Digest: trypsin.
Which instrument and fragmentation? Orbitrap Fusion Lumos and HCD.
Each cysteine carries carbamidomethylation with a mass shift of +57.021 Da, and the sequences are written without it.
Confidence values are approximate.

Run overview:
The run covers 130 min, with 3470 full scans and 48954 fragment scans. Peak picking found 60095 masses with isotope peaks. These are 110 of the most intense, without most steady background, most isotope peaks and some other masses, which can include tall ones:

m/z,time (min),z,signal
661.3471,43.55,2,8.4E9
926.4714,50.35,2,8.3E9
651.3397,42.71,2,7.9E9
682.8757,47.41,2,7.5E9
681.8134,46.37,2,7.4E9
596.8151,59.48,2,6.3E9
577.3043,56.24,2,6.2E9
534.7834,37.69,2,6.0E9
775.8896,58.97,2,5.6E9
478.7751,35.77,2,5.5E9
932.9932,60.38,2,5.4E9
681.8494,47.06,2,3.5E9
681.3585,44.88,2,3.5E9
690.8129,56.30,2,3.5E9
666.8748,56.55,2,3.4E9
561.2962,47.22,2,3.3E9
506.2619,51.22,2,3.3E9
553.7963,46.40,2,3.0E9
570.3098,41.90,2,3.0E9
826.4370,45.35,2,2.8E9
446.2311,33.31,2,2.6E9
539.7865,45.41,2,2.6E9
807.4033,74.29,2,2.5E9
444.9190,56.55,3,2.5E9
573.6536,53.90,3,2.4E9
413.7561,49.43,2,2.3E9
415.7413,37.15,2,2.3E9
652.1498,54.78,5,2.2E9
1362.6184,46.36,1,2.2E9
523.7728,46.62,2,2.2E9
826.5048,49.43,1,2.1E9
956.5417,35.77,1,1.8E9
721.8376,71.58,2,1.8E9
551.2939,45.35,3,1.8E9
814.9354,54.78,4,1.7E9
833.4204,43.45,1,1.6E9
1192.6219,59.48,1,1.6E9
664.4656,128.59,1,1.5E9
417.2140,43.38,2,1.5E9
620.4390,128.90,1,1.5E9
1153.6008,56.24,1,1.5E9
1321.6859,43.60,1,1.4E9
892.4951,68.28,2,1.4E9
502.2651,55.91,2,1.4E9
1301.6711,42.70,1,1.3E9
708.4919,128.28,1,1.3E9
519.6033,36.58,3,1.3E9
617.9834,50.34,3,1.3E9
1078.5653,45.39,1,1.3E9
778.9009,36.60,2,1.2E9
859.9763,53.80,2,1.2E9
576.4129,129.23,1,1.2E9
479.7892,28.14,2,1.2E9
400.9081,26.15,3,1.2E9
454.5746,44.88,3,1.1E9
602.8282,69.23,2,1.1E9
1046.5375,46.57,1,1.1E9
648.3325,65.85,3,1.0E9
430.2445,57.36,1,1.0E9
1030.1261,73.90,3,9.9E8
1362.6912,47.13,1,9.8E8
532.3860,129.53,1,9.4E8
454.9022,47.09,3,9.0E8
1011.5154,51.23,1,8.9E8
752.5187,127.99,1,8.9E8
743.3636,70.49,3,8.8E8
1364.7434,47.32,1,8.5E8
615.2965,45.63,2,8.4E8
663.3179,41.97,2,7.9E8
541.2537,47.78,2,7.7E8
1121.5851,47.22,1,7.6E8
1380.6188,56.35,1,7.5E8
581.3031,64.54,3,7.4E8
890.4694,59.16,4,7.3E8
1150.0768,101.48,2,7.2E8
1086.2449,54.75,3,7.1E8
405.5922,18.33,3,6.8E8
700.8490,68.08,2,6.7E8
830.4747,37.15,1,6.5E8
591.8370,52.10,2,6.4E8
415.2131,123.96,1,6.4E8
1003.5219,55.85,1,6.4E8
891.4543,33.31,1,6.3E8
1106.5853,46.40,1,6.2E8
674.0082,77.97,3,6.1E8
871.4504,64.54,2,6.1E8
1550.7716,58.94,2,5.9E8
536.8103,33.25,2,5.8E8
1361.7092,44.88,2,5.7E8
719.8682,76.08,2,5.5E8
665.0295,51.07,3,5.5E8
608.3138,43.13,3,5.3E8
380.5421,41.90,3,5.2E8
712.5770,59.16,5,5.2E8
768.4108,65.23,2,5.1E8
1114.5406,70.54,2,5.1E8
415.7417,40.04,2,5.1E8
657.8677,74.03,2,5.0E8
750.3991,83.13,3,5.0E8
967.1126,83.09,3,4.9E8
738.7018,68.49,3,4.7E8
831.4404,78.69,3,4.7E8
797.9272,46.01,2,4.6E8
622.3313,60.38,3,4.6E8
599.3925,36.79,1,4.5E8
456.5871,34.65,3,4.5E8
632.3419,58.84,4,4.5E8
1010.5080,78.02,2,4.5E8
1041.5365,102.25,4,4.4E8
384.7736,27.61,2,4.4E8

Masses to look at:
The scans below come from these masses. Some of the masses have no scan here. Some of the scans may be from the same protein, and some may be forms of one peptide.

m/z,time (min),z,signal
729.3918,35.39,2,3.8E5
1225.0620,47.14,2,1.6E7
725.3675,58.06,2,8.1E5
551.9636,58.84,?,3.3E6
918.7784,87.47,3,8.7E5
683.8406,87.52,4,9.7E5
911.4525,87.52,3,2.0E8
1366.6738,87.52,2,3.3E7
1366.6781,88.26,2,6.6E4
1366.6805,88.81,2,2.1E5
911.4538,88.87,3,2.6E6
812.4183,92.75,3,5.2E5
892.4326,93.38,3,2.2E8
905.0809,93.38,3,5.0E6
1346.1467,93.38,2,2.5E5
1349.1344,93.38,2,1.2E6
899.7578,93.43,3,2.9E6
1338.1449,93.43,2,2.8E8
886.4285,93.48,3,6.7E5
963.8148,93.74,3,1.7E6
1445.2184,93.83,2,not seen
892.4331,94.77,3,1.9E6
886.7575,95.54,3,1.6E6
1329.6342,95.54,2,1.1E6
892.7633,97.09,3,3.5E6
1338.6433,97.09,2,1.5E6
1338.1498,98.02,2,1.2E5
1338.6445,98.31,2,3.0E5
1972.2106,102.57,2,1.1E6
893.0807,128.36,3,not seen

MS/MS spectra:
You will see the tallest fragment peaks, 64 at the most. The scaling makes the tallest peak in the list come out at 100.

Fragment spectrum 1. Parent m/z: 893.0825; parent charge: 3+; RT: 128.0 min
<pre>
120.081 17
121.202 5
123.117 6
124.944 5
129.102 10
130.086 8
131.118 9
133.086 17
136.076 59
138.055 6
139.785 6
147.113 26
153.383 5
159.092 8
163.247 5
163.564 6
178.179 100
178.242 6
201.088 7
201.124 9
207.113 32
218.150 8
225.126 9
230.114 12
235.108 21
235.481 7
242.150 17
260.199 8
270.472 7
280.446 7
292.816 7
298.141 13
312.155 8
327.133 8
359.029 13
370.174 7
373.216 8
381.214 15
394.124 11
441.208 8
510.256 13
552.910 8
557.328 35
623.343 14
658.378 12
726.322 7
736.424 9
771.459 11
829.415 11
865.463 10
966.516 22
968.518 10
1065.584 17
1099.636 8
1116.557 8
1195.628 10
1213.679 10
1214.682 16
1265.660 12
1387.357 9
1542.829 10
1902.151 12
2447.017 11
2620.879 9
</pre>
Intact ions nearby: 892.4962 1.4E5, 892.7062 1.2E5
Labelled peaks: y1 +K 147.113; y2 +A 218.150; y3 +Y 381.214; y4 +E 510.256; y5 +I 623.343; y6 +L 736.424; y7 +E 865.463; y8 +T 966.516; y9 +V 1065.584; y11 +AE 1265.660; b2 +AY 235.108; y1-H2O 129.102; y1-NH3 130.086; y2-NH3 201.124; a2 207.113; a3 370.174; int GTA 230.114; int YDD 394.124; imm Y 136.076
Matches:
#1 AYYDDPN[+0.9840]GTALTQ[+0.9840]AEVTELIEYAK (tentative)
#2 AYYDDPN[+0.9840]GTALTQAEVTELIEYAK at M+1 (speculative)
Either deamidation, or the instrument picked a heavier isotope.

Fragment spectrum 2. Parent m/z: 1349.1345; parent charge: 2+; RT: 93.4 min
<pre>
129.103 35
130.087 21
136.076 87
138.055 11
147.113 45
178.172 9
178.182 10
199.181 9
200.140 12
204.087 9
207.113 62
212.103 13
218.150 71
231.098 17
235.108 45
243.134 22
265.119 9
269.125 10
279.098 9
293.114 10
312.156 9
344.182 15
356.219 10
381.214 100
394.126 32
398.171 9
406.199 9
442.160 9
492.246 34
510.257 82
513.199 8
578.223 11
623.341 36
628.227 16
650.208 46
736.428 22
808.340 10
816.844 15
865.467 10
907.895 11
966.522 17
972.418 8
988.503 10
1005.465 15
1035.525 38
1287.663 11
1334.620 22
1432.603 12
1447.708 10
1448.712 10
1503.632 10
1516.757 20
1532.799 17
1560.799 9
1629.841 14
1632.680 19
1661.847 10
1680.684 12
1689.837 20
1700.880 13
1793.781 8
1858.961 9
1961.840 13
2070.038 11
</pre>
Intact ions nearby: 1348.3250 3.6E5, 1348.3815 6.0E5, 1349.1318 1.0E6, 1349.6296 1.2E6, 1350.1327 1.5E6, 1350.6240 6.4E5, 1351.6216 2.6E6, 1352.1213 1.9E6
Labelled peaks: -
Matches: none found

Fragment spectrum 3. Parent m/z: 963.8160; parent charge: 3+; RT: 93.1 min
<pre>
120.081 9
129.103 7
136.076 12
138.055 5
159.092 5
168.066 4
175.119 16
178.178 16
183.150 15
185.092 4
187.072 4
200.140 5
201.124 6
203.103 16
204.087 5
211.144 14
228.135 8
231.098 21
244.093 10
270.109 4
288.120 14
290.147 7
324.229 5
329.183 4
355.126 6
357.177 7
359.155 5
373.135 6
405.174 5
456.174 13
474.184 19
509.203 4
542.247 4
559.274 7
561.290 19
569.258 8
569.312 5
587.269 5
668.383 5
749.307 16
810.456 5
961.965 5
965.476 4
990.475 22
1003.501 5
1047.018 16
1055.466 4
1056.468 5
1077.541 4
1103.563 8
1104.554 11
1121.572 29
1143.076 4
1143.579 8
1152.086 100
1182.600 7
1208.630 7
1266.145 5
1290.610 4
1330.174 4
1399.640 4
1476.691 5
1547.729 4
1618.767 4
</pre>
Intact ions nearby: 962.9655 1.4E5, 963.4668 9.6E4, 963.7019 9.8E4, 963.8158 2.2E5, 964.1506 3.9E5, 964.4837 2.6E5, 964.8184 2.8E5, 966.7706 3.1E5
Labelled peaks: y1 +R 175.119; y10 1121.572; y10++ 561.290; y18++ 961.965; y19++ +G 990.475; y20++ +I 1047.018; y21++ +I 1103.563; y22++ +P 1152.086; y23++ +I 1208.630; y24++ +D 1266.145; y26++ +GA 1330.174; b2 +TE 231.098; b3 +G 288.120; b4 +A 359.155; b5 +D 474.184; b6 +I 587.269; y9-NH3 1003.501; y10-NH3 1104.554; y12-NH3 1290.610; y13-NH3 1476.691; y14-NH3 1547.729; y15-NH3 1618.767; y22-H2O++ 1143.076; y22-NH3++ 1143.579; b3-H2O 270.109; b5-H2O 456.174; b6-H2O 569.258; a2 203.103; a6 559.274; int IP-CO 183.150; int PS 185.092; int EG 187.072; int IP 211.144; int IGG 228.135; int GAD 244.093; int IPI 324.229; int GADI 357.177; int EGAD 373.135; int PIIGGM 569.312; imm Y 136.076; imm W 159.092
Matches:
#1 TEGADIPIIGGMVAAWADTPSARYSPSR (good)

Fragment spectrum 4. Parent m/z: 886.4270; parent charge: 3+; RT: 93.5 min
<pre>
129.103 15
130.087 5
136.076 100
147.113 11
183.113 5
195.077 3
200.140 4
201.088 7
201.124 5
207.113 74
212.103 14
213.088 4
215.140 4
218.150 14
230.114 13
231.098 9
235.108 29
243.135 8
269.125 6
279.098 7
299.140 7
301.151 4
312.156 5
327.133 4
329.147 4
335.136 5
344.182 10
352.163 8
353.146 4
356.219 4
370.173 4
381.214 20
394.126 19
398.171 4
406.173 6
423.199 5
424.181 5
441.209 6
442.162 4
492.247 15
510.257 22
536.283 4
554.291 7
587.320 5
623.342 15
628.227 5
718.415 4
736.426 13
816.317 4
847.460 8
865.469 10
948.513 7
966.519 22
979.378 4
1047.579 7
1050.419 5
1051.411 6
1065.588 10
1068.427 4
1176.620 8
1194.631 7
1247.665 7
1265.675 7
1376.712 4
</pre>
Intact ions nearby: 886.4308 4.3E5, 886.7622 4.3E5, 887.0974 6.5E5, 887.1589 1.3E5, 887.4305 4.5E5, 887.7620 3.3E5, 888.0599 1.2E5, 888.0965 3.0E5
Labelled peaks: -
Matches: unidentified

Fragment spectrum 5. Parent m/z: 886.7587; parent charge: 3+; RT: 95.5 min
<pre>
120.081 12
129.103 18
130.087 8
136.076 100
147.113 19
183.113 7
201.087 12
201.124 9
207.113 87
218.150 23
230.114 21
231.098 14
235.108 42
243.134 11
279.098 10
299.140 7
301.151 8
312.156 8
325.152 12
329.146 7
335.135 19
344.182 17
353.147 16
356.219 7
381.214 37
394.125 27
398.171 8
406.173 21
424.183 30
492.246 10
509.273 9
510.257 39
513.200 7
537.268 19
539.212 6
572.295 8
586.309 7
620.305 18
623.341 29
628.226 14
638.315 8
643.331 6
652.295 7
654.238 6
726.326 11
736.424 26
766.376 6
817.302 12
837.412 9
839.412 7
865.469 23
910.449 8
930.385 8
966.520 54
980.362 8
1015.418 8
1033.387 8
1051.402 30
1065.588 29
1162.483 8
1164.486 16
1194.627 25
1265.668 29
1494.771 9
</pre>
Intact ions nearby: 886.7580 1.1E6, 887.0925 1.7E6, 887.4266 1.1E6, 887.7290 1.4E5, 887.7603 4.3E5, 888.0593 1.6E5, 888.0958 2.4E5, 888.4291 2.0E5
Labelled peaks: y1 +K 147.113; y2 +A 218.150; y3 +Y 381.214; y4 +E 510.257; y5 +I 623.341; y6 +L 736.424; y7 +E 865.469; y8 +T 966.520; y9 +V 1065.588; y10 +E 1194.627; y11 +A 1265.668; y13 +TQ 1494.771; b2 +AY 235.108; b3 +Y 398.171; b4 +D 513.200; b5 +D 628.226; b9 980.362; b10 +A 1051.402; b11 +L 1164.486; y1-H2O 129.103; y1-NH3 130.087; y2-NH3 201.124; y4-H2O 492.246; b10-H2O 1033.387; a2 207.113; int AE 201.087; int TQ 230.114; int TE 231.098; int EL 243.134; int YD 279.098; int TQA 301.151; int QAE 329.146; int TEL 344.182; int PN[-17.0265]GT 353.147; int ELI 356.219; int YDD 394.125; int PN[-17.0265]GTA 424.183; int PN[-17.0265]GTAL 537.268; imm Y 136.076
Matches:
#1 AYYDDPN[-17.0265]GTALTQAEVTELIEYAK (fair)

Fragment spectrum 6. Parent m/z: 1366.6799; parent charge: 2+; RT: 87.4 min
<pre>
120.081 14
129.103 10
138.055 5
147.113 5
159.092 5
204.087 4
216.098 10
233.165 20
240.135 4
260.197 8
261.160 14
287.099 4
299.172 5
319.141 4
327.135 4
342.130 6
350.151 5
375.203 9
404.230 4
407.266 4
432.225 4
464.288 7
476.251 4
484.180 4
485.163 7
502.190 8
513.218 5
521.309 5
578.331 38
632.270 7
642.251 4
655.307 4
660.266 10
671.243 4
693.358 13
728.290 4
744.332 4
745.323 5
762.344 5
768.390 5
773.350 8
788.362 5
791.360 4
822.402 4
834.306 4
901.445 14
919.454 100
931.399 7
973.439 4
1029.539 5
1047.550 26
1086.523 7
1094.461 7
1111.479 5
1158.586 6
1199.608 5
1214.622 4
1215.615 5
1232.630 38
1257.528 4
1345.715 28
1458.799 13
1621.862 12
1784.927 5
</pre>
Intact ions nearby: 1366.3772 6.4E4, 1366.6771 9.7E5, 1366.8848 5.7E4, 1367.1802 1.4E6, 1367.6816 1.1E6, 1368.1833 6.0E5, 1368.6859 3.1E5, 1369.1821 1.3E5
Labelled peaks: y1 +K 147.113; y2 +L 260.197; y3 +F 407.266; y4 +G 464.288; y5 +G 521.309; y6 +G 578.331; y7 +D 693.358; y8 +E 822.402; y9 +P 919.454; y10 +K 1047.550; y12 +GQ 1232.630; y13 +L 1345.715; y14 +I 1458.799; y15 +Y 1621.862; y16 +Y 1784.927; b2 +FL 261.160; b3 +N 375.203; b4 +T 476.251; b7 +NGD 762.344; b9 +WY 1111.479; y1-H2O 129.103; y9-H2O 901.445; y10-H2O 1029.539; y11-NH3 1158.586; y12-H2O 1214.622; b7-H2O 744.332; b7-NH3 745.323; b8-NH3 931.399; b9-NH3 1094.461; b10-NH3 1257.528; a2 233.165; int NT 216.098; int NGD 287.099; int LGQ 299.172; int GGGF 319.141; int YY 327.135; int PED 342.130; int WY 350.151; int WYY 513.218; imm F 120.081; imm W 159.092; y12-H2O M+1 1215.615
Matches:
#1 FLNTNGDWYYILGQKPEDGGGFLK (firm)

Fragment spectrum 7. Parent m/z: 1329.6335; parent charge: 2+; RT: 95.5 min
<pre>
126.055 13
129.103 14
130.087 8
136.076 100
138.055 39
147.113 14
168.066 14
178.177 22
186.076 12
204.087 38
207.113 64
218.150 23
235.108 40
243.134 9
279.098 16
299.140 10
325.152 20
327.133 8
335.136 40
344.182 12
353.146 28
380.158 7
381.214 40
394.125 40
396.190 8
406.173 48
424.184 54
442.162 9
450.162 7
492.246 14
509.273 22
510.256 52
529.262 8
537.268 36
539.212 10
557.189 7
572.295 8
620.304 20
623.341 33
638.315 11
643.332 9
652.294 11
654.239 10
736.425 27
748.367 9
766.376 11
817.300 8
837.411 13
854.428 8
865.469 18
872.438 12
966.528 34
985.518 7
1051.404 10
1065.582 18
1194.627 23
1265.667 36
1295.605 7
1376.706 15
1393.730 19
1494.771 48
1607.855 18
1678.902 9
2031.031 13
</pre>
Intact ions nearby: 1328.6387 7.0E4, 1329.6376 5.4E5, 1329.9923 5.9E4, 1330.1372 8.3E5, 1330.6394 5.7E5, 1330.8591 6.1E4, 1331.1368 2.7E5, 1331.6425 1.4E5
Labelled peaks: y1 +K 147.113; y2 +A 218.150; y3 +Y 381.214; y4 +E 510.256; y5 +I 623.341; y6 +L 736.425; y7 +E 865.469; y9 +VT 1065.582; y10 +E 1194.627; y11 +A 1265.667; y12 +Q 1393.730; y13 +T 1494.771; y14 +L 1607.855; y15 +A 1678.902; y19 2031.031; b2 +AY 235.108; b10 1051.404; y1-H2O 129.103; y1-NH3 130.087; y4-H2O 492.246; y12-NH3 1376.706; b3-H2O 380.158; a2 207.113; int EL 243.134; int YD 279.098; int YY-CO 299.140; int YY 327.133; int TEL 344.182; int PN[-17.0265]GT 353.146; int YDD 394.125; int PN[-17.0265]GTA 424.184; int YYD 442.162; int PN[-17.0265]GTAL 537.268; int YYDD 557.189; imm Y 136.076
Matches:
#1 AYYDDPN[-17.0265]GTALTQAEVTELIEYAK (fair)

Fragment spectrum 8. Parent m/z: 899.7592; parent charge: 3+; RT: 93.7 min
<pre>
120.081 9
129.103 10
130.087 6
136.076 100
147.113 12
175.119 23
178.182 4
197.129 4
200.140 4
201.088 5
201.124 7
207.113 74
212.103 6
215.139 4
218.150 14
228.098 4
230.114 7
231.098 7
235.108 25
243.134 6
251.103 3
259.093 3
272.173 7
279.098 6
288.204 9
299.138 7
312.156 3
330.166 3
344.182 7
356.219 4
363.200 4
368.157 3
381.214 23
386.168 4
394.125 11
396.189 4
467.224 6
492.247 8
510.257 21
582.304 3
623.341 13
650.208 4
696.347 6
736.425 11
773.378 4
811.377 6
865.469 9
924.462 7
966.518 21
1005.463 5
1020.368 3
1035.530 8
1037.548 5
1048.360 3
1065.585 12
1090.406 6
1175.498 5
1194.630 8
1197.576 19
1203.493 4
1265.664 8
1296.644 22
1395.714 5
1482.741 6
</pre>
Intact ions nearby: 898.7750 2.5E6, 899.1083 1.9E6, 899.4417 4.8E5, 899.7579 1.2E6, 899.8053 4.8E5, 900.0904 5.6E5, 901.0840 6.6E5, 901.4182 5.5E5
Labelled peaks: y1 +K 147.113; y2 +A 218.150; y3 +Y 381.214; y4 +E 510.257; y5 +I 623.341; y6 +L 736.425; y7 +E 865.469; y8 +T 966.518; y9 +V 1065.585; y10 +E 1194.630; y11 +A 1265.664; b2 +AY 235.108; b5 +YDD[+21.9819] 650.208; b10 1090.406; b11 +L 1203.493; y1-H2O 129.103; y1-NH3 130.087; y2-H2O 200.140; y2-NH3 201.124; y4-H2O 492.247; a2 207.113; a11 1175.498; int LT-H2O 197.129; int AE 201.088; int PN 212.103; int LT 215.139; int TQ 230.114; int TE 231.098; int EL 243.134; int YD-CO 251.103; int YD 279.098; int EVT-H2O 312.156; int EVT 330.166; int TEL 344.182; int ELI 356.219; imm Y 136.076
Matches:
#1 AYYDDPNGTALTQAEVTELIEYAK, carrying a sodium ion in place of a proton (+21.982 Da) at an undetermined site (good)

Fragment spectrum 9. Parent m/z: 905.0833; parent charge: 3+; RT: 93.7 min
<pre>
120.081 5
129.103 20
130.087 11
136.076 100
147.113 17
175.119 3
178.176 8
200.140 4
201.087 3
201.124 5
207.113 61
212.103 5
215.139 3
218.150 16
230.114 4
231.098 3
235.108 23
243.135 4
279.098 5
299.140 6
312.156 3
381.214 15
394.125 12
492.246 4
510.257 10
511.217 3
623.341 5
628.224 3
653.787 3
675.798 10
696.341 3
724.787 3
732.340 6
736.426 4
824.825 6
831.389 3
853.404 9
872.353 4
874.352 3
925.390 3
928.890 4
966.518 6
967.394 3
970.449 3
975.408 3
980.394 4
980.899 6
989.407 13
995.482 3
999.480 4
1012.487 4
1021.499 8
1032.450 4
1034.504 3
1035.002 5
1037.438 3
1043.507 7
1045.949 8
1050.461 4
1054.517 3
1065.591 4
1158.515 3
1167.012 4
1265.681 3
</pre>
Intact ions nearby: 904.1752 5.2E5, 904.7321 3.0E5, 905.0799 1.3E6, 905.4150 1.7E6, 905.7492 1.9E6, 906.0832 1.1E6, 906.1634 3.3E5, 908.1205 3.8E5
Labelled peaks: y1 +K 147.113; y2 +A 218.150; y3 +Y 381.214; y4 +E 510.257; y5 +I 623.341; y6 +L 736.426; y8 +TE 966.518; y9 +V 1065.591; y19++ 1043.507; b2 +AY 235.108; b5 +YDD 628.224; y1-H2O 129.103; y1-NH3 130.087; y2-H2O 200.140; y2-NH3 201.124; y4-H2O 492.246; y19-H2O++ 1034.504; y19-NH3++ 1035.002; a2 207.113; int PN 212.103; int LT 215.139; int TQ 230.114; int TE 231.098; int EL 243.135; int YD 279.098; int YDD 394.125; imm Y 136.076
Matches:
#1 AYYDDPNGTALTQAEVTELIEYAK plus a calcium ion in place of two protons (+37.947 Da), site not determined (tentative)

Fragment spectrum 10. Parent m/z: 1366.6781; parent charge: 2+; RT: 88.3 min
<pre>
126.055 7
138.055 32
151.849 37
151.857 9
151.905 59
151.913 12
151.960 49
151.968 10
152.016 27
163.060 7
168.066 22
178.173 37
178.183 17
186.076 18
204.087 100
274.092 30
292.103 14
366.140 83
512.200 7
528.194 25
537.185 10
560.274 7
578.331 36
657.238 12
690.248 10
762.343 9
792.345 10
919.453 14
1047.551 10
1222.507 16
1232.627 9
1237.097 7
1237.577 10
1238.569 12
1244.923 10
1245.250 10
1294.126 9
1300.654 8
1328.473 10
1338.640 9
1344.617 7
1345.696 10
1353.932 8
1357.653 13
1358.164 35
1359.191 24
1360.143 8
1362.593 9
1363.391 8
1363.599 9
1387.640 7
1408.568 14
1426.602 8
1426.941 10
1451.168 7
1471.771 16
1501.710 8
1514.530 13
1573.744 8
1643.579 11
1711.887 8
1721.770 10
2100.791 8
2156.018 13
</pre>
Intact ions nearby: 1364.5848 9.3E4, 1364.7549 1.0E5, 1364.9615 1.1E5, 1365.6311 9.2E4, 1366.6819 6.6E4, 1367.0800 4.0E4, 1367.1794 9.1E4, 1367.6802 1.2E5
Same precursor as scan 6. The peaks in common include that scan's b7, y6, y9, y10, y12 and y13.
Labelled peaks: y6 578.331; y9 +PED 919.453; y10 +K 1047.551; y12 +GQ 1232.627; y13 +L 1345.696; b7 762.343; b11 1387.640; prec-H2O++ 1357.653; prec-NH3++ 1358.164
Matches:
#1 FLNTNGDWYYILGQKPEDGGGFLK (good)

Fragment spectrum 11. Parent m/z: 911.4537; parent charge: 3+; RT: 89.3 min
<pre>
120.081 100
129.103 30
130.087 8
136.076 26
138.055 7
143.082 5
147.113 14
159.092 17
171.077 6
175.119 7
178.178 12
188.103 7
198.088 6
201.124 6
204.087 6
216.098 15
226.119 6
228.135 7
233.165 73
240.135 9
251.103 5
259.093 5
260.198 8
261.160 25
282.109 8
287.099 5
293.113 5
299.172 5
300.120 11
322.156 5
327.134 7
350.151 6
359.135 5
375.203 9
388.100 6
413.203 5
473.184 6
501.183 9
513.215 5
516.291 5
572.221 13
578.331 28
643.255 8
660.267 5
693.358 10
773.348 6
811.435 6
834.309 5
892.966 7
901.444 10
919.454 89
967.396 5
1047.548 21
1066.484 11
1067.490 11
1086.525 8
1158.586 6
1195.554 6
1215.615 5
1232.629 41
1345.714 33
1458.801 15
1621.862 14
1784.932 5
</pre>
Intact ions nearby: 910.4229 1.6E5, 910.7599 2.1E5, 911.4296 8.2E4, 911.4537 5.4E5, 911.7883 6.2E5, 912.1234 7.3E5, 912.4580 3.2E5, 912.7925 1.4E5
Same neutral mass as scan 10, at another charge. Recurring here: scan 10's y6, y9, y10, y12 and y13.
Labelled peaks: y1 +K 147.113; y2 +L 260.198; y6 578.331; y7 +D 693.358; y9 +PE 919.454; y10 +K 1047.548; y12 +GQ 1232.629; y13 +L 1345.714; y14 +I 1458.801; y15 +Y 1621.862; y15++ 811.435; y16 +Y 1784.932; y16++ 892.966; b2 +FL 261.160; b3 +N 375.203; y1-H2O 129.103; y1-NH3 130.087; y9-H2O 901.444; y11-NH3 1158.586; a2 233.165; int NT-CO 188.103; int NT-H2O 198.088; int NT 216.098; int LN 228.135; int NGD 287.099; int LGQ 299.172; int WY-CO 322.156; int YY 327.134; int WY 350.151; int GDW 359.135; int WYY 513.215; imm F 120.081; imm Y 136.076; imm W 159.092
Matches:
#1 FLNTNGDWYYILGQKPEDGGGFLK (firm)

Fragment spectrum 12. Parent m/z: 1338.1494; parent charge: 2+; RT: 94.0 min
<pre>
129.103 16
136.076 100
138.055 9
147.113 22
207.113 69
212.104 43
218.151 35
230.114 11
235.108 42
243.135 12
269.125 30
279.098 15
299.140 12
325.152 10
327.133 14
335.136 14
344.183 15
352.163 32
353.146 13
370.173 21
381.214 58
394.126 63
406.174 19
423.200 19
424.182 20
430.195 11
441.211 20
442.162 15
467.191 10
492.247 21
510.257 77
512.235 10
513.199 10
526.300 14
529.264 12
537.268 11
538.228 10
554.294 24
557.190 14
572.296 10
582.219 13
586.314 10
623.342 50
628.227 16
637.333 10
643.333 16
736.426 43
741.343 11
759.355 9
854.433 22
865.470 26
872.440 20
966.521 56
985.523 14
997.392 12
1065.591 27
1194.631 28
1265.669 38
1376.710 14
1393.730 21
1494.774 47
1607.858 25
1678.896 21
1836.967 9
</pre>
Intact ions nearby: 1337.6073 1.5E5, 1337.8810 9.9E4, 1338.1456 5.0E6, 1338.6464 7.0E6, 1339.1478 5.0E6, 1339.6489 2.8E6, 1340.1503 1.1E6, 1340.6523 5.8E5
Relative to scan 8, this peptide measures about 21.97 Da lighter. The peaks in common include scan 8's y4, y5, y6, y7, y8, y9, y10 and y11. Moved by the same mass: scan 8's b5 to 628.227.
Labelled peaks: y1 +K 147.113; y2 +A 218.151; y3 +Y 381.214; y4 +E 510.257; y5 +I 623.342; y6 +L 736.426; y7 +E 865.470; y8 +T 966.521; y9 +V 1065.591; y10 +E 1194.631; y11 +A 1265.669; y12 +Q 1393.730; y13 +T 1494.774; y14 +L 1607.858; y15 +A 1678.896; y17 +GT 1836.967; b2 +AY 235.108; b4 +YD 513.199; b5 +D 628.227; b9 997.392; y1-H2O 129.103; y4-H2O 492.247; y12-NH3 1376.710; a2 207.113; a3 370.173; int PN 212.104; int TQ 230.114; int EL 243.135; int PNG 269.125; int YD 279.098; int YY-CO 299.140; int YY 327.133; int TEL 344.183; int YDD 394.126; int TQAE 430.195; int PNGTA 441.211; int YYD 442.162; int PNGTAL 554.294; int YYDD 557.190; imm Y 136.076
Matches:
#1 AYYDDPNGTALTQAEVTELIEYAK (firm)

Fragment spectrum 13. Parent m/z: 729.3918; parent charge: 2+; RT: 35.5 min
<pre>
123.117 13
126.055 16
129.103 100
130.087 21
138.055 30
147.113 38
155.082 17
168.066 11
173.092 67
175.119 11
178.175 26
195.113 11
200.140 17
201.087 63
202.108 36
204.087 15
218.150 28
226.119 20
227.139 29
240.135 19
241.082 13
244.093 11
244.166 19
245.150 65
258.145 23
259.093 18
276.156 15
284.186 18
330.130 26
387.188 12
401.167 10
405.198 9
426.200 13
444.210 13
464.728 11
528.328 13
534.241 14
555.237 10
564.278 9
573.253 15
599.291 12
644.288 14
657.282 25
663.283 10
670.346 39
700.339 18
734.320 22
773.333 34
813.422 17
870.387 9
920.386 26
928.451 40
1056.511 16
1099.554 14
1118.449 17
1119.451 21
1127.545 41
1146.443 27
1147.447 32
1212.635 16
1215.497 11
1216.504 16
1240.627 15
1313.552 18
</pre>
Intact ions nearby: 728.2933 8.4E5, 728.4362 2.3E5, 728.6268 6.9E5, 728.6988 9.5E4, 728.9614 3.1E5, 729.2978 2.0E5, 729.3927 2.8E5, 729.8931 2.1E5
Labelled peaks: y1 +K 147.113; y2 +A 218.150; b5 599.291; b6 +T 700.339; b7 +I 813.422; b8 +D 928.451; b8++ 464.728; b9 +Q 1056.511; b10 +A 1127.545; b10++ 564.278; b11 +I 1240.627; y1-H2O 129.103; y1-NH3 130.087; y2-H2O 200.140; a10 1099.554; a11 1212.635
Matches:
#1 RAQQDTIDQAIAK (firm)

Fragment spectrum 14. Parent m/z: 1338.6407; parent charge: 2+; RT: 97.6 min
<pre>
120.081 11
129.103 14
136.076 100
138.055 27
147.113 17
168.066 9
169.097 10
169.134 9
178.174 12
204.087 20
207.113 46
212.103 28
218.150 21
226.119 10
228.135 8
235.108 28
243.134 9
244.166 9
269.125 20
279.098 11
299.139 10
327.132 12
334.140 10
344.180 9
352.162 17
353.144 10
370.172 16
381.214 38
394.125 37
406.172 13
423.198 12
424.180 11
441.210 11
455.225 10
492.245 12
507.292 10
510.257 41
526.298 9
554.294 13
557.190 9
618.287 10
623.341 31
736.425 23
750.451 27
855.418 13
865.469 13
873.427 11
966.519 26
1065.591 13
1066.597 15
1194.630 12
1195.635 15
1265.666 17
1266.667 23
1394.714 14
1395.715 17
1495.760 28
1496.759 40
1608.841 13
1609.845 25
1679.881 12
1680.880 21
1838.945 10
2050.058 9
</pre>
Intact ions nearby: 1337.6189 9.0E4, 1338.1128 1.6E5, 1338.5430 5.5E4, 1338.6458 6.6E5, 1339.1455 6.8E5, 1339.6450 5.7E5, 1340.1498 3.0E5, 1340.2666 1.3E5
Compared with scan 12, the neutral mass is about 0.98 Da heavier. The peaks in common include that scan's y4, y5, y6, y7, y8, y9, y10 and y11. Moved by the same mass: that scan's y12 to 1394.714, y13 to 1495.760, y14 to 1608.841, y15 to 1679.881.
Labelled peaks: y1 +K 147.113; y2 +A 218.150; y3 +Y 381.214; y4 +E 510.257; y5 +I 623.341; y6 +L 736.425; y7 +E 865.469; y8 +T 966.519; y9 +V 1065.591; y10 +E 1194.630; y11 +A 1265.666; y12 +Q[+0.9840] 1394.714; y13 +T 1495.760; y14 +L 1608.841; y15 +A 1679.881; b2 +AY 235.108; y1-H2O 129.103; y4-H2O 492.245; a2 207.113; int PN 212.103; int EL 243.134; int PNG 269.125; int YD 279.098; int YY-CO 299.139; int YY 327.132; int LTQ[+0.9840] 344.180; int PNGT 370.172; int YDD 394.125; int PNGTA 441.210; int PNGTAL 554.294; int YYDD 557.190; imm Y 136.076; y9 M+1 1066.597; y10 M+1 1195.635; y11 M+1 1266.667; y12 M+1 1395.715; y13 M+1 1496.759; y15 M+1 1680.880
Matches:
#1 AYYDDPNGTALTQ[+0.9840]AEVTELIEYAK (firm)

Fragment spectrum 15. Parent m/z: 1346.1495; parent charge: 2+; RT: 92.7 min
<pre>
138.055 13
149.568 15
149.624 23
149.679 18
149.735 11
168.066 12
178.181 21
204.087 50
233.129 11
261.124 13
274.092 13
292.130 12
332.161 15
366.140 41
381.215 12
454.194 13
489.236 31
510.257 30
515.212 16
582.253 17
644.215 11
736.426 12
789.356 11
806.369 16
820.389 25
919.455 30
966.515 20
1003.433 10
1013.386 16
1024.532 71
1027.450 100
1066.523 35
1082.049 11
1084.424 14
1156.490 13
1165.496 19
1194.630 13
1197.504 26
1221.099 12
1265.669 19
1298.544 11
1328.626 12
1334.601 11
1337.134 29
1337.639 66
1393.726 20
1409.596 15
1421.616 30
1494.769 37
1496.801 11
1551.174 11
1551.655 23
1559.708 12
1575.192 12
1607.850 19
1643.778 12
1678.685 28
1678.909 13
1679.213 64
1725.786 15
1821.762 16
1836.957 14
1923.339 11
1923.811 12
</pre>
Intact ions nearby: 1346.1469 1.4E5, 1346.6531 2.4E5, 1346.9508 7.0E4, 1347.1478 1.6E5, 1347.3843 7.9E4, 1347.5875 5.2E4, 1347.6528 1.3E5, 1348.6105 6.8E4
Labelled peaks: -
Matches: no peptide assigned

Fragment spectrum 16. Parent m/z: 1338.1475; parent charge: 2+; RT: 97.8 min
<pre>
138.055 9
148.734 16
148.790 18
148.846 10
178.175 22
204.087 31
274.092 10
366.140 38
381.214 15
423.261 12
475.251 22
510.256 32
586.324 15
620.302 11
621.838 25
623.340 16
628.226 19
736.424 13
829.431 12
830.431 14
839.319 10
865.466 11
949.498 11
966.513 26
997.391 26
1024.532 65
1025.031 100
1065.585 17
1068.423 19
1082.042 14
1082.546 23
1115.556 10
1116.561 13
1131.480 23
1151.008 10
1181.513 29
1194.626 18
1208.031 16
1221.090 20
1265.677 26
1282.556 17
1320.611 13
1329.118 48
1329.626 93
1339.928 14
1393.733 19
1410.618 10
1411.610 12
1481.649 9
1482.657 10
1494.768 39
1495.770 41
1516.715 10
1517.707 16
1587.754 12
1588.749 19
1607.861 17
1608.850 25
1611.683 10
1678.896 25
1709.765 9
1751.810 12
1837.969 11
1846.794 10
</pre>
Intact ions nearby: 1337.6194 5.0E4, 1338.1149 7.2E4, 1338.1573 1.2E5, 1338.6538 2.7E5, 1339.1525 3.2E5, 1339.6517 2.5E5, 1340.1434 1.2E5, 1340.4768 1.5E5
The same precursor as scan 12, but 4 min later. Recurring here: that scan's y7, y8, y9, y10, y12, y13, y14 and y15.
Labelled peaks: y3 +YAK 381.214; y4 +E 510.256; y5 +I 623.340; y6 +L 736.424; y7 +E 865.466; y8 +T 966.513; y9 +V 1065.585; y10 +E 1194.626; y12 +QA 1393.733; y13 +T 1494.768; y14 +L 1607.861; y15 +A 1678.896; y19++ 1024.532; y20++ +D 1082.042; y22++ +YD 1221.090; b5 628.226; b7 +PN 839.319; b9 +GT 997.391; b10 +A 1068.423; b11 +L 1181.513; b12 +T 1282.556; b13 +Q 1410.618; b14 +A 1481.649; b16 +EV 1709.765; prec-NH3++ 1329.626; y19++ M+1 1025.031; y20++ M+1 1082.546; b13 M+1 1411.610; b14 M+1 1482.657; y13 M+1 1495.770
Matches:
#1 AYYDDPNGTALTQAEVTELIEYAK (firm)
Further peaks fit a co-eluting peptide: IFNFGTDEYANDATSAQGWYYLK/2 at m/z 1337.62, with y3 423.261; y4 586.324; y6 829.431; y9 1115.556; y13 1516.715; y14 1587.754

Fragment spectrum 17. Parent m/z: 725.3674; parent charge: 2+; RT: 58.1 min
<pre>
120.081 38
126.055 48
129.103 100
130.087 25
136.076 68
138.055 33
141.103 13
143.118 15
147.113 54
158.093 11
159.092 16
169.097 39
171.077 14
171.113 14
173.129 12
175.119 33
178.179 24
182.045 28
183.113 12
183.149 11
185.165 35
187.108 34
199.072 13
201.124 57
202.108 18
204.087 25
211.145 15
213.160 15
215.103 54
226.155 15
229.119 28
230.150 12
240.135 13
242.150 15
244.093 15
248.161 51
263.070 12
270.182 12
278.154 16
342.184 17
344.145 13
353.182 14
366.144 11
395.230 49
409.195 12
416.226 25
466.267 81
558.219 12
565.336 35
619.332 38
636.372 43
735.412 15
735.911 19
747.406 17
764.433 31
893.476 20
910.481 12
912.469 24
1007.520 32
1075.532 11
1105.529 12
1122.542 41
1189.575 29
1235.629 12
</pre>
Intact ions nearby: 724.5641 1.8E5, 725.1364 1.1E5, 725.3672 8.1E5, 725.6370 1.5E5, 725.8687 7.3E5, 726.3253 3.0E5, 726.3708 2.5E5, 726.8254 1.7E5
Labelled peaks: y1 +K 147.113; y2 +T 248.161; y3 +F 395.230; y4 +A 466.267; y5 +V 565.336; y6 +A 636.372; y7 +Q 764.433; y8 +E 893.476; y9 +N 1007.520; y10 +D 1122.542; y11 +L 1235.629; b2 +VD 215.103; y1-H2O 129.103; y1-NH3 130.087; y2-H2O 230.150; y7-NH3 747.406; a2 187.108; int AVA 242.150; int DLD 344.145; imm F 120.081
Matches:
#1 VDLDNEQAVAFTK (firm)

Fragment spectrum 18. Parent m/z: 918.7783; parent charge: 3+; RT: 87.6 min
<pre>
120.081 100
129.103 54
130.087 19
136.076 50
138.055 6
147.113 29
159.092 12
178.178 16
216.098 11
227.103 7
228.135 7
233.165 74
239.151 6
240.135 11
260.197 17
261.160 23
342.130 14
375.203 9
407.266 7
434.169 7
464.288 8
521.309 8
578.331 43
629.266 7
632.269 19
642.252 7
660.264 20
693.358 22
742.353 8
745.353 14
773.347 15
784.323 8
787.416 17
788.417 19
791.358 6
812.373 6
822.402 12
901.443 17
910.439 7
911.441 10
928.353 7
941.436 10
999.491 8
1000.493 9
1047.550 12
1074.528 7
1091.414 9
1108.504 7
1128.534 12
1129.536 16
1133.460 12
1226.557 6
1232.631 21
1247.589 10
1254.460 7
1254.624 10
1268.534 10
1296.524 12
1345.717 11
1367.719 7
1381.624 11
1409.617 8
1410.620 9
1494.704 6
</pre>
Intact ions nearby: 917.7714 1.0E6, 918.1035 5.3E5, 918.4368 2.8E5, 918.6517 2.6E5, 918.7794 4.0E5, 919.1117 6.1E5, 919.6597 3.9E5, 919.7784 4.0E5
Relative to scan 6, this peptide measures about 21.97 Da heavier. Shared peaks include scan 6's y4, y5, y6, y7, y8, y10, y12 and y13. Shifted by that mass: scan 6's b7 to 784.323, b9 to 1133.460.
Labelled peaks: y1 +K 147.113; y2 +L 260.197; y3 +F 407.266; y4 +G 464.288; y5 +G 521.309; y6 +G 578.331; y7 +D 693.358; y8 +E 822.402; y10 +KP 1047.550; y12 +GQ 1232.631; y13 +L 1345.717; y22++ 1247.589; b2 +FL 261.160; b3 +N 375.203; b7 784.323; b9 +WY 1133.460; b10 +Y 1296.524; b11 +I 1409.617; y1-H2O 129.103; y1-NH3 130.087; y9-H2O 901.443; b19-H2O++ 1108.504; a2 233.165; a10 1268.534; a11 1381.624; int NT 216.098; int PE 227.103; int LN 228.135; int PED 342.130; imm F 120.081; imm Y 136.076; imm W 159.092; b11 M+1 1410.620
Matches:
#1 FLNTNGDWYYILGQKPEDGGGFLK, carrying a sodium ion in place of a proton (+21.982 Da) at an undetermined site (good)

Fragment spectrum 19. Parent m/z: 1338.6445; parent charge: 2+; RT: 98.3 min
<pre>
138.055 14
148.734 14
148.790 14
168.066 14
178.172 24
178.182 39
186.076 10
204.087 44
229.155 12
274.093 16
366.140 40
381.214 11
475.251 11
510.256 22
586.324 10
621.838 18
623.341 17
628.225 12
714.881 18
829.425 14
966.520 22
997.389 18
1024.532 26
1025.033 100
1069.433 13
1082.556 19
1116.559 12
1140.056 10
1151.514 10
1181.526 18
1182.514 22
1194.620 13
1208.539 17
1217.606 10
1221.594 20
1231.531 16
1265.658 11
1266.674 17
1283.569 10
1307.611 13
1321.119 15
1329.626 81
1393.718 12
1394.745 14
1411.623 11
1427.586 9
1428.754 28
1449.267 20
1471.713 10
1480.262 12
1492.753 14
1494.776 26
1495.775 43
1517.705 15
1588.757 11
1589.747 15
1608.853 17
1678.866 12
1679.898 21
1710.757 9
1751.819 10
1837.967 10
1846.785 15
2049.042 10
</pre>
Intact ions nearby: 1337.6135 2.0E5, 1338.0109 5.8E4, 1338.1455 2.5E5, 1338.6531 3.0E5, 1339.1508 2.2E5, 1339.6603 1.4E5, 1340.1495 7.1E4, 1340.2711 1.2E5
Labelled peaks: y3 +YAK 381.214; y4 +E 510.256; y5 +I 623.341; y8 +TEL 966.520; y10 +EV 1194.620; y11 +A 1265.658; y13 +TQ[+0.9840] 1495.775; y14 +L 1608.853; y15 +A 1679.898; y17 +GT 1837.967; y19 +PN 2049.042; y19++ 1025.033; y20++ +D 1082.556; y21++ +D 1140.056; y22++ +Y 1221.594; b5 628.225; b9 997.389; b11 +AL 1181.526; b13 +TQ[+0.9840] 1411.623; b16 +AEV 1710.757; prec-H2O++ 1329.626
Matches:
#1 AYYDDPNGTALTQ[+0.9840]AEVTELIEYAK (speculative)
#2 AYYDDPN[+0.9840]GTALTQAEVTELIEYAK (speculative)
Same sequence; the site is what is uncertain.

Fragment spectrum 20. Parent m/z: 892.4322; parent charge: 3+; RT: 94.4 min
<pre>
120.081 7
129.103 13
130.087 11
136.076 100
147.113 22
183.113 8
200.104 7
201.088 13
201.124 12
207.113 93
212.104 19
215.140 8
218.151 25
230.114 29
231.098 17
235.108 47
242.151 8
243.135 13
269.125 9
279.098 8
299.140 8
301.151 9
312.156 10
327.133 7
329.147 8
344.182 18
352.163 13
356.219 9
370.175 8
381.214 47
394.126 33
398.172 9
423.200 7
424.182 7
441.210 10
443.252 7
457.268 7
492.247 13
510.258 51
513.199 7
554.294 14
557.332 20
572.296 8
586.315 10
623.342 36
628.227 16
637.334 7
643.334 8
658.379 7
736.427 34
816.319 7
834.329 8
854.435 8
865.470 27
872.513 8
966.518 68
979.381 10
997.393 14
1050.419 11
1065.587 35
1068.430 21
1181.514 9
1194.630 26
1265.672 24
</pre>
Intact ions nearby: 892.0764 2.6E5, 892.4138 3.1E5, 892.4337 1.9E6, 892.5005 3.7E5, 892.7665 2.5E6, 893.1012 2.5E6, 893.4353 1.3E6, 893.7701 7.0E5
Same neutral mass as scan 16, in a different charge state, but 3 min earlier. Shared peaks include scan 16's y3, y4, y5, y6, y7, y8, y9 and y10.
Labelled peaks: y1 +K 147.113; y2 +A 218.151; y3 +Y 381.214; y4 +E 510.258; y5 +I 623.342; y6 +L 736.427; y7 +E 865.470; y8 +T 966.518; y9 +V 1065.587; y10 +E 1194.630; y11 +A 1265.672; b2 +AY 235.108; b3 +Y 398.172; b4 +D 513.199; b5 +D 628.227; b9 997.393; b10 +A 1068.430; b11 +L 1181.514; y1-H2O 129.103; y1-NH3 130.087; y2-NH3 201.124; y4-H2O 492.247; b9-H2O 979.381; b10-H2O 1050.419; a2 207.113; a3 370.175; int QA 200.104; int AE 201.088; int PN 212.104; int LT 215.140; int TQ 230.114; int TE 231.098; int EL 243.135; int PNG 269.125; int YD 279.098; int YY-CO 299.140; int TQA 301.151; int YY 327.133; int QAE 329.147; int TEL 344.182; int ELI 356.219; int YDD 394.126; int PNGTA 441.210; int VTEL 443.252; int TELI 457.268; int PNGTAL 554.294; imm Y 136.076
Matches:
#1 AYYDDPNGTALTQAEVTELIEYAK (firm)

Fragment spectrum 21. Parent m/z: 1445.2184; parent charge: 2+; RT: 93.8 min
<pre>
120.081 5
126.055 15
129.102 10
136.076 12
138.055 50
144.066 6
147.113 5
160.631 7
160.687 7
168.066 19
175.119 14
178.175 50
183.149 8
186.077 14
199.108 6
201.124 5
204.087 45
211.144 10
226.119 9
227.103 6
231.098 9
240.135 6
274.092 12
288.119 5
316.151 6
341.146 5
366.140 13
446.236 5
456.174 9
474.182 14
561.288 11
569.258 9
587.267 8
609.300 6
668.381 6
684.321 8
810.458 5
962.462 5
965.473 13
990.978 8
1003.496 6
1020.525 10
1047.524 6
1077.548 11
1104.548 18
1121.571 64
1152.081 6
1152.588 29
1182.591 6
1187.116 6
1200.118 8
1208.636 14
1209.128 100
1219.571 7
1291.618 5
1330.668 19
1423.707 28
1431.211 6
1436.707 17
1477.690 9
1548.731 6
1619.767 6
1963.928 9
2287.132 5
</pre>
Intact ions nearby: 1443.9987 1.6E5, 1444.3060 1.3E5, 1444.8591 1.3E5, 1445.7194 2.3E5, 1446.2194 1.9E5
The same neutral mass as scan 3, in a different charge state. The peaks in common include that scan's b2, b3, b5, b6, y1, y10, y22++ and y23++.
Labelled peaks: y1 +R 175.119; y4 +SPS 446.236; y5 +Y 609.300; y9 1020.525; y10 +T 1121.571; y22++ 1152.081; y23++ +I 1208.636; b2 +TE 231.098; b3 +G 288.119; b5 +AD 474.182; b6 +I 587.267; b7 +P 684.321; y9-NH3 1003.496; y10-NH3 1104.548; y11-NH3 1219.571; y23-NH3++ 1200.118; b4-H2O 341.146; b5-H2O 456.174; b6-H2O 569.258; prec-NH3++ 1436.707; imm Y 136.076
Matches:
#1 TEGADIPIIGGMVAAWADTPSARYSPSR (good)

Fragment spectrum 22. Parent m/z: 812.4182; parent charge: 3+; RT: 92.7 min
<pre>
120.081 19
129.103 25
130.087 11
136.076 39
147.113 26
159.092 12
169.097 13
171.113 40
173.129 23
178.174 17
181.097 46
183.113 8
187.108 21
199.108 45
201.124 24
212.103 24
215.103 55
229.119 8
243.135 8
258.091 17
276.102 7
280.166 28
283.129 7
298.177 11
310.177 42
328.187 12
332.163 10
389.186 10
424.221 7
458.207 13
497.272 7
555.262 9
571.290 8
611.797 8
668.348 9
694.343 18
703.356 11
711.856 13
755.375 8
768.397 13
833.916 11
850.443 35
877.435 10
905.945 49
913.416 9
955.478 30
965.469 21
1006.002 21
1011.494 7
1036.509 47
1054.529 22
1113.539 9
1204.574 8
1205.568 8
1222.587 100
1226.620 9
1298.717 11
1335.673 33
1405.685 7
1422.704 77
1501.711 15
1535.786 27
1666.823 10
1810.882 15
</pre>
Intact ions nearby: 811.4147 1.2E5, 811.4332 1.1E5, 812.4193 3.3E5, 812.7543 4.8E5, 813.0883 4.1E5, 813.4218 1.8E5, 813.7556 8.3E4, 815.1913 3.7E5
Labelled peaks: y1 +K 147.113; y2 +Y 310.177; y6 694.343; y7 +R 850.443; y8 +D 965.469; y9 +A 1036.509; y10 +W 1222.587; y10++ 611.797; y11 +I 1335.673; y12 +S 1422.704; y12++ 711.856; y13 +L 1535.786; y13++ 768.397; y14 +M 1666.823; y14++ 833.916; y15++ +S 877.435; y16 +G 1810.882; y16++ 905.945; y17++ +V 955.478; y18++ +T 1006.002; y19++ +P 1054.529; y19+++ 703.356; b2 +VD 215.103; b3 +L 328.187; y1-H2O 129.103; y1-NH3 130.087; y10-H2O 1204.574; y10-NH3 1205.568; y12-NH3 1405.685; a2 187.108; int PT-CO 171.113; int TV-CO 173.129; int PT-H2O 181.097; int TV-H2O 183.113; int PT 199.108; int TV 201.124; int DL 229.119; int GSM-H2O 258.091; int GSM 276.102; int PTV-H2O 280.166; int PTV 298.177; int SML 332.163; int GSML 389.186; imm Y 136.076; imm W 159.092
Matches:
#1 VDLPTVGSMLSIWADRPSAEYK (firm)

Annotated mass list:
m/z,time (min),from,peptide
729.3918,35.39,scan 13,RAQQDTIDQAIAK
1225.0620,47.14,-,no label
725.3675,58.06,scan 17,VDLDNEQAVAFTK
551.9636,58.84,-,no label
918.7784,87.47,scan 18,"FLNTNGDWYYILGQKPEDGGGFLK and a sodium ion in place of a proton (+21.982 Da), position not fixed by the fragments"
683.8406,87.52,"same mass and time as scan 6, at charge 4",FLNTNGDWYYILGQKPEDGGGFLK
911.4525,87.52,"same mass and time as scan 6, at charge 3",FLNTNGDWYYILGQKPEDGGGFLK
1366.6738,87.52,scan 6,FLNTNGDWYYILGQKPEDGGGFLK
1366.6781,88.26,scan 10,FLNTNGDWYYILGQKPEDGGGFLK
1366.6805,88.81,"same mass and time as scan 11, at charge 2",FLNTNGDWYYILGQKPEDGGGFLK
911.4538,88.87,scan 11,FLNTNGDWYYILGQKPEDGGGFLK
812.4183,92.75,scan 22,VDLPTVGSMLSIWADRPSAEYK
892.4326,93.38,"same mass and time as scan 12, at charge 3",AYYDDPNGTALTQAEVTELIEYAK
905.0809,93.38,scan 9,"AYYDDPNGTALTQAEVTELIEYAK plus a calcium ion in place of two protons (+37.947 Da), site not determined (only a guess)"
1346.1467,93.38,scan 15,no label
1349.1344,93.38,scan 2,no label
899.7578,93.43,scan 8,AYYDDPNGTALTQAEVTELIEYAK + a sodium ion in place of a proton (+21.982 Da) (site open)
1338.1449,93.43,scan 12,AYYDDPNGTALTQAEVTELIEYAK
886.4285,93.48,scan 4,no label
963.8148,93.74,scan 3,TEGADIPIIGGMVAAWADTPSARYSPSR
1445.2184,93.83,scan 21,TEGADIPIIGGMVAAWADTPSARYSPSR
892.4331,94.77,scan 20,AYYDDPNGTALTQAEVTELIEYAK
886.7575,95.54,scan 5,AYYDDPN[-17.0265]GTALTQAEVTELIEYAK (uncertain)
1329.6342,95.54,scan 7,AYYDDPN[-17.0265]GTALTQAEVTELIEYAK (uncertain)
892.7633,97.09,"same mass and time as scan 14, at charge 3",AYYDDPNGTALTQ[+0.9840]AEVTELIEYAK
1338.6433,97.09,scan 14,AYYDDPNGTALTQ[+0.9840]AEVTELIEYAK
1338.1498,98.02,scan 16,AYYDDPNGTALTQAEVTELIEYAK
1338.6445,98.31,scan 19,AYYDDPNGTALTQ[+0.9840]AEVTELIEYAK (only a guess)
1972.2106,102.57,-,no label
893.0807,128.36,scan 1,AYYDDPN[+0.9840]GTALTQ[+0.9840]AEVTELIEYAK (only a guess)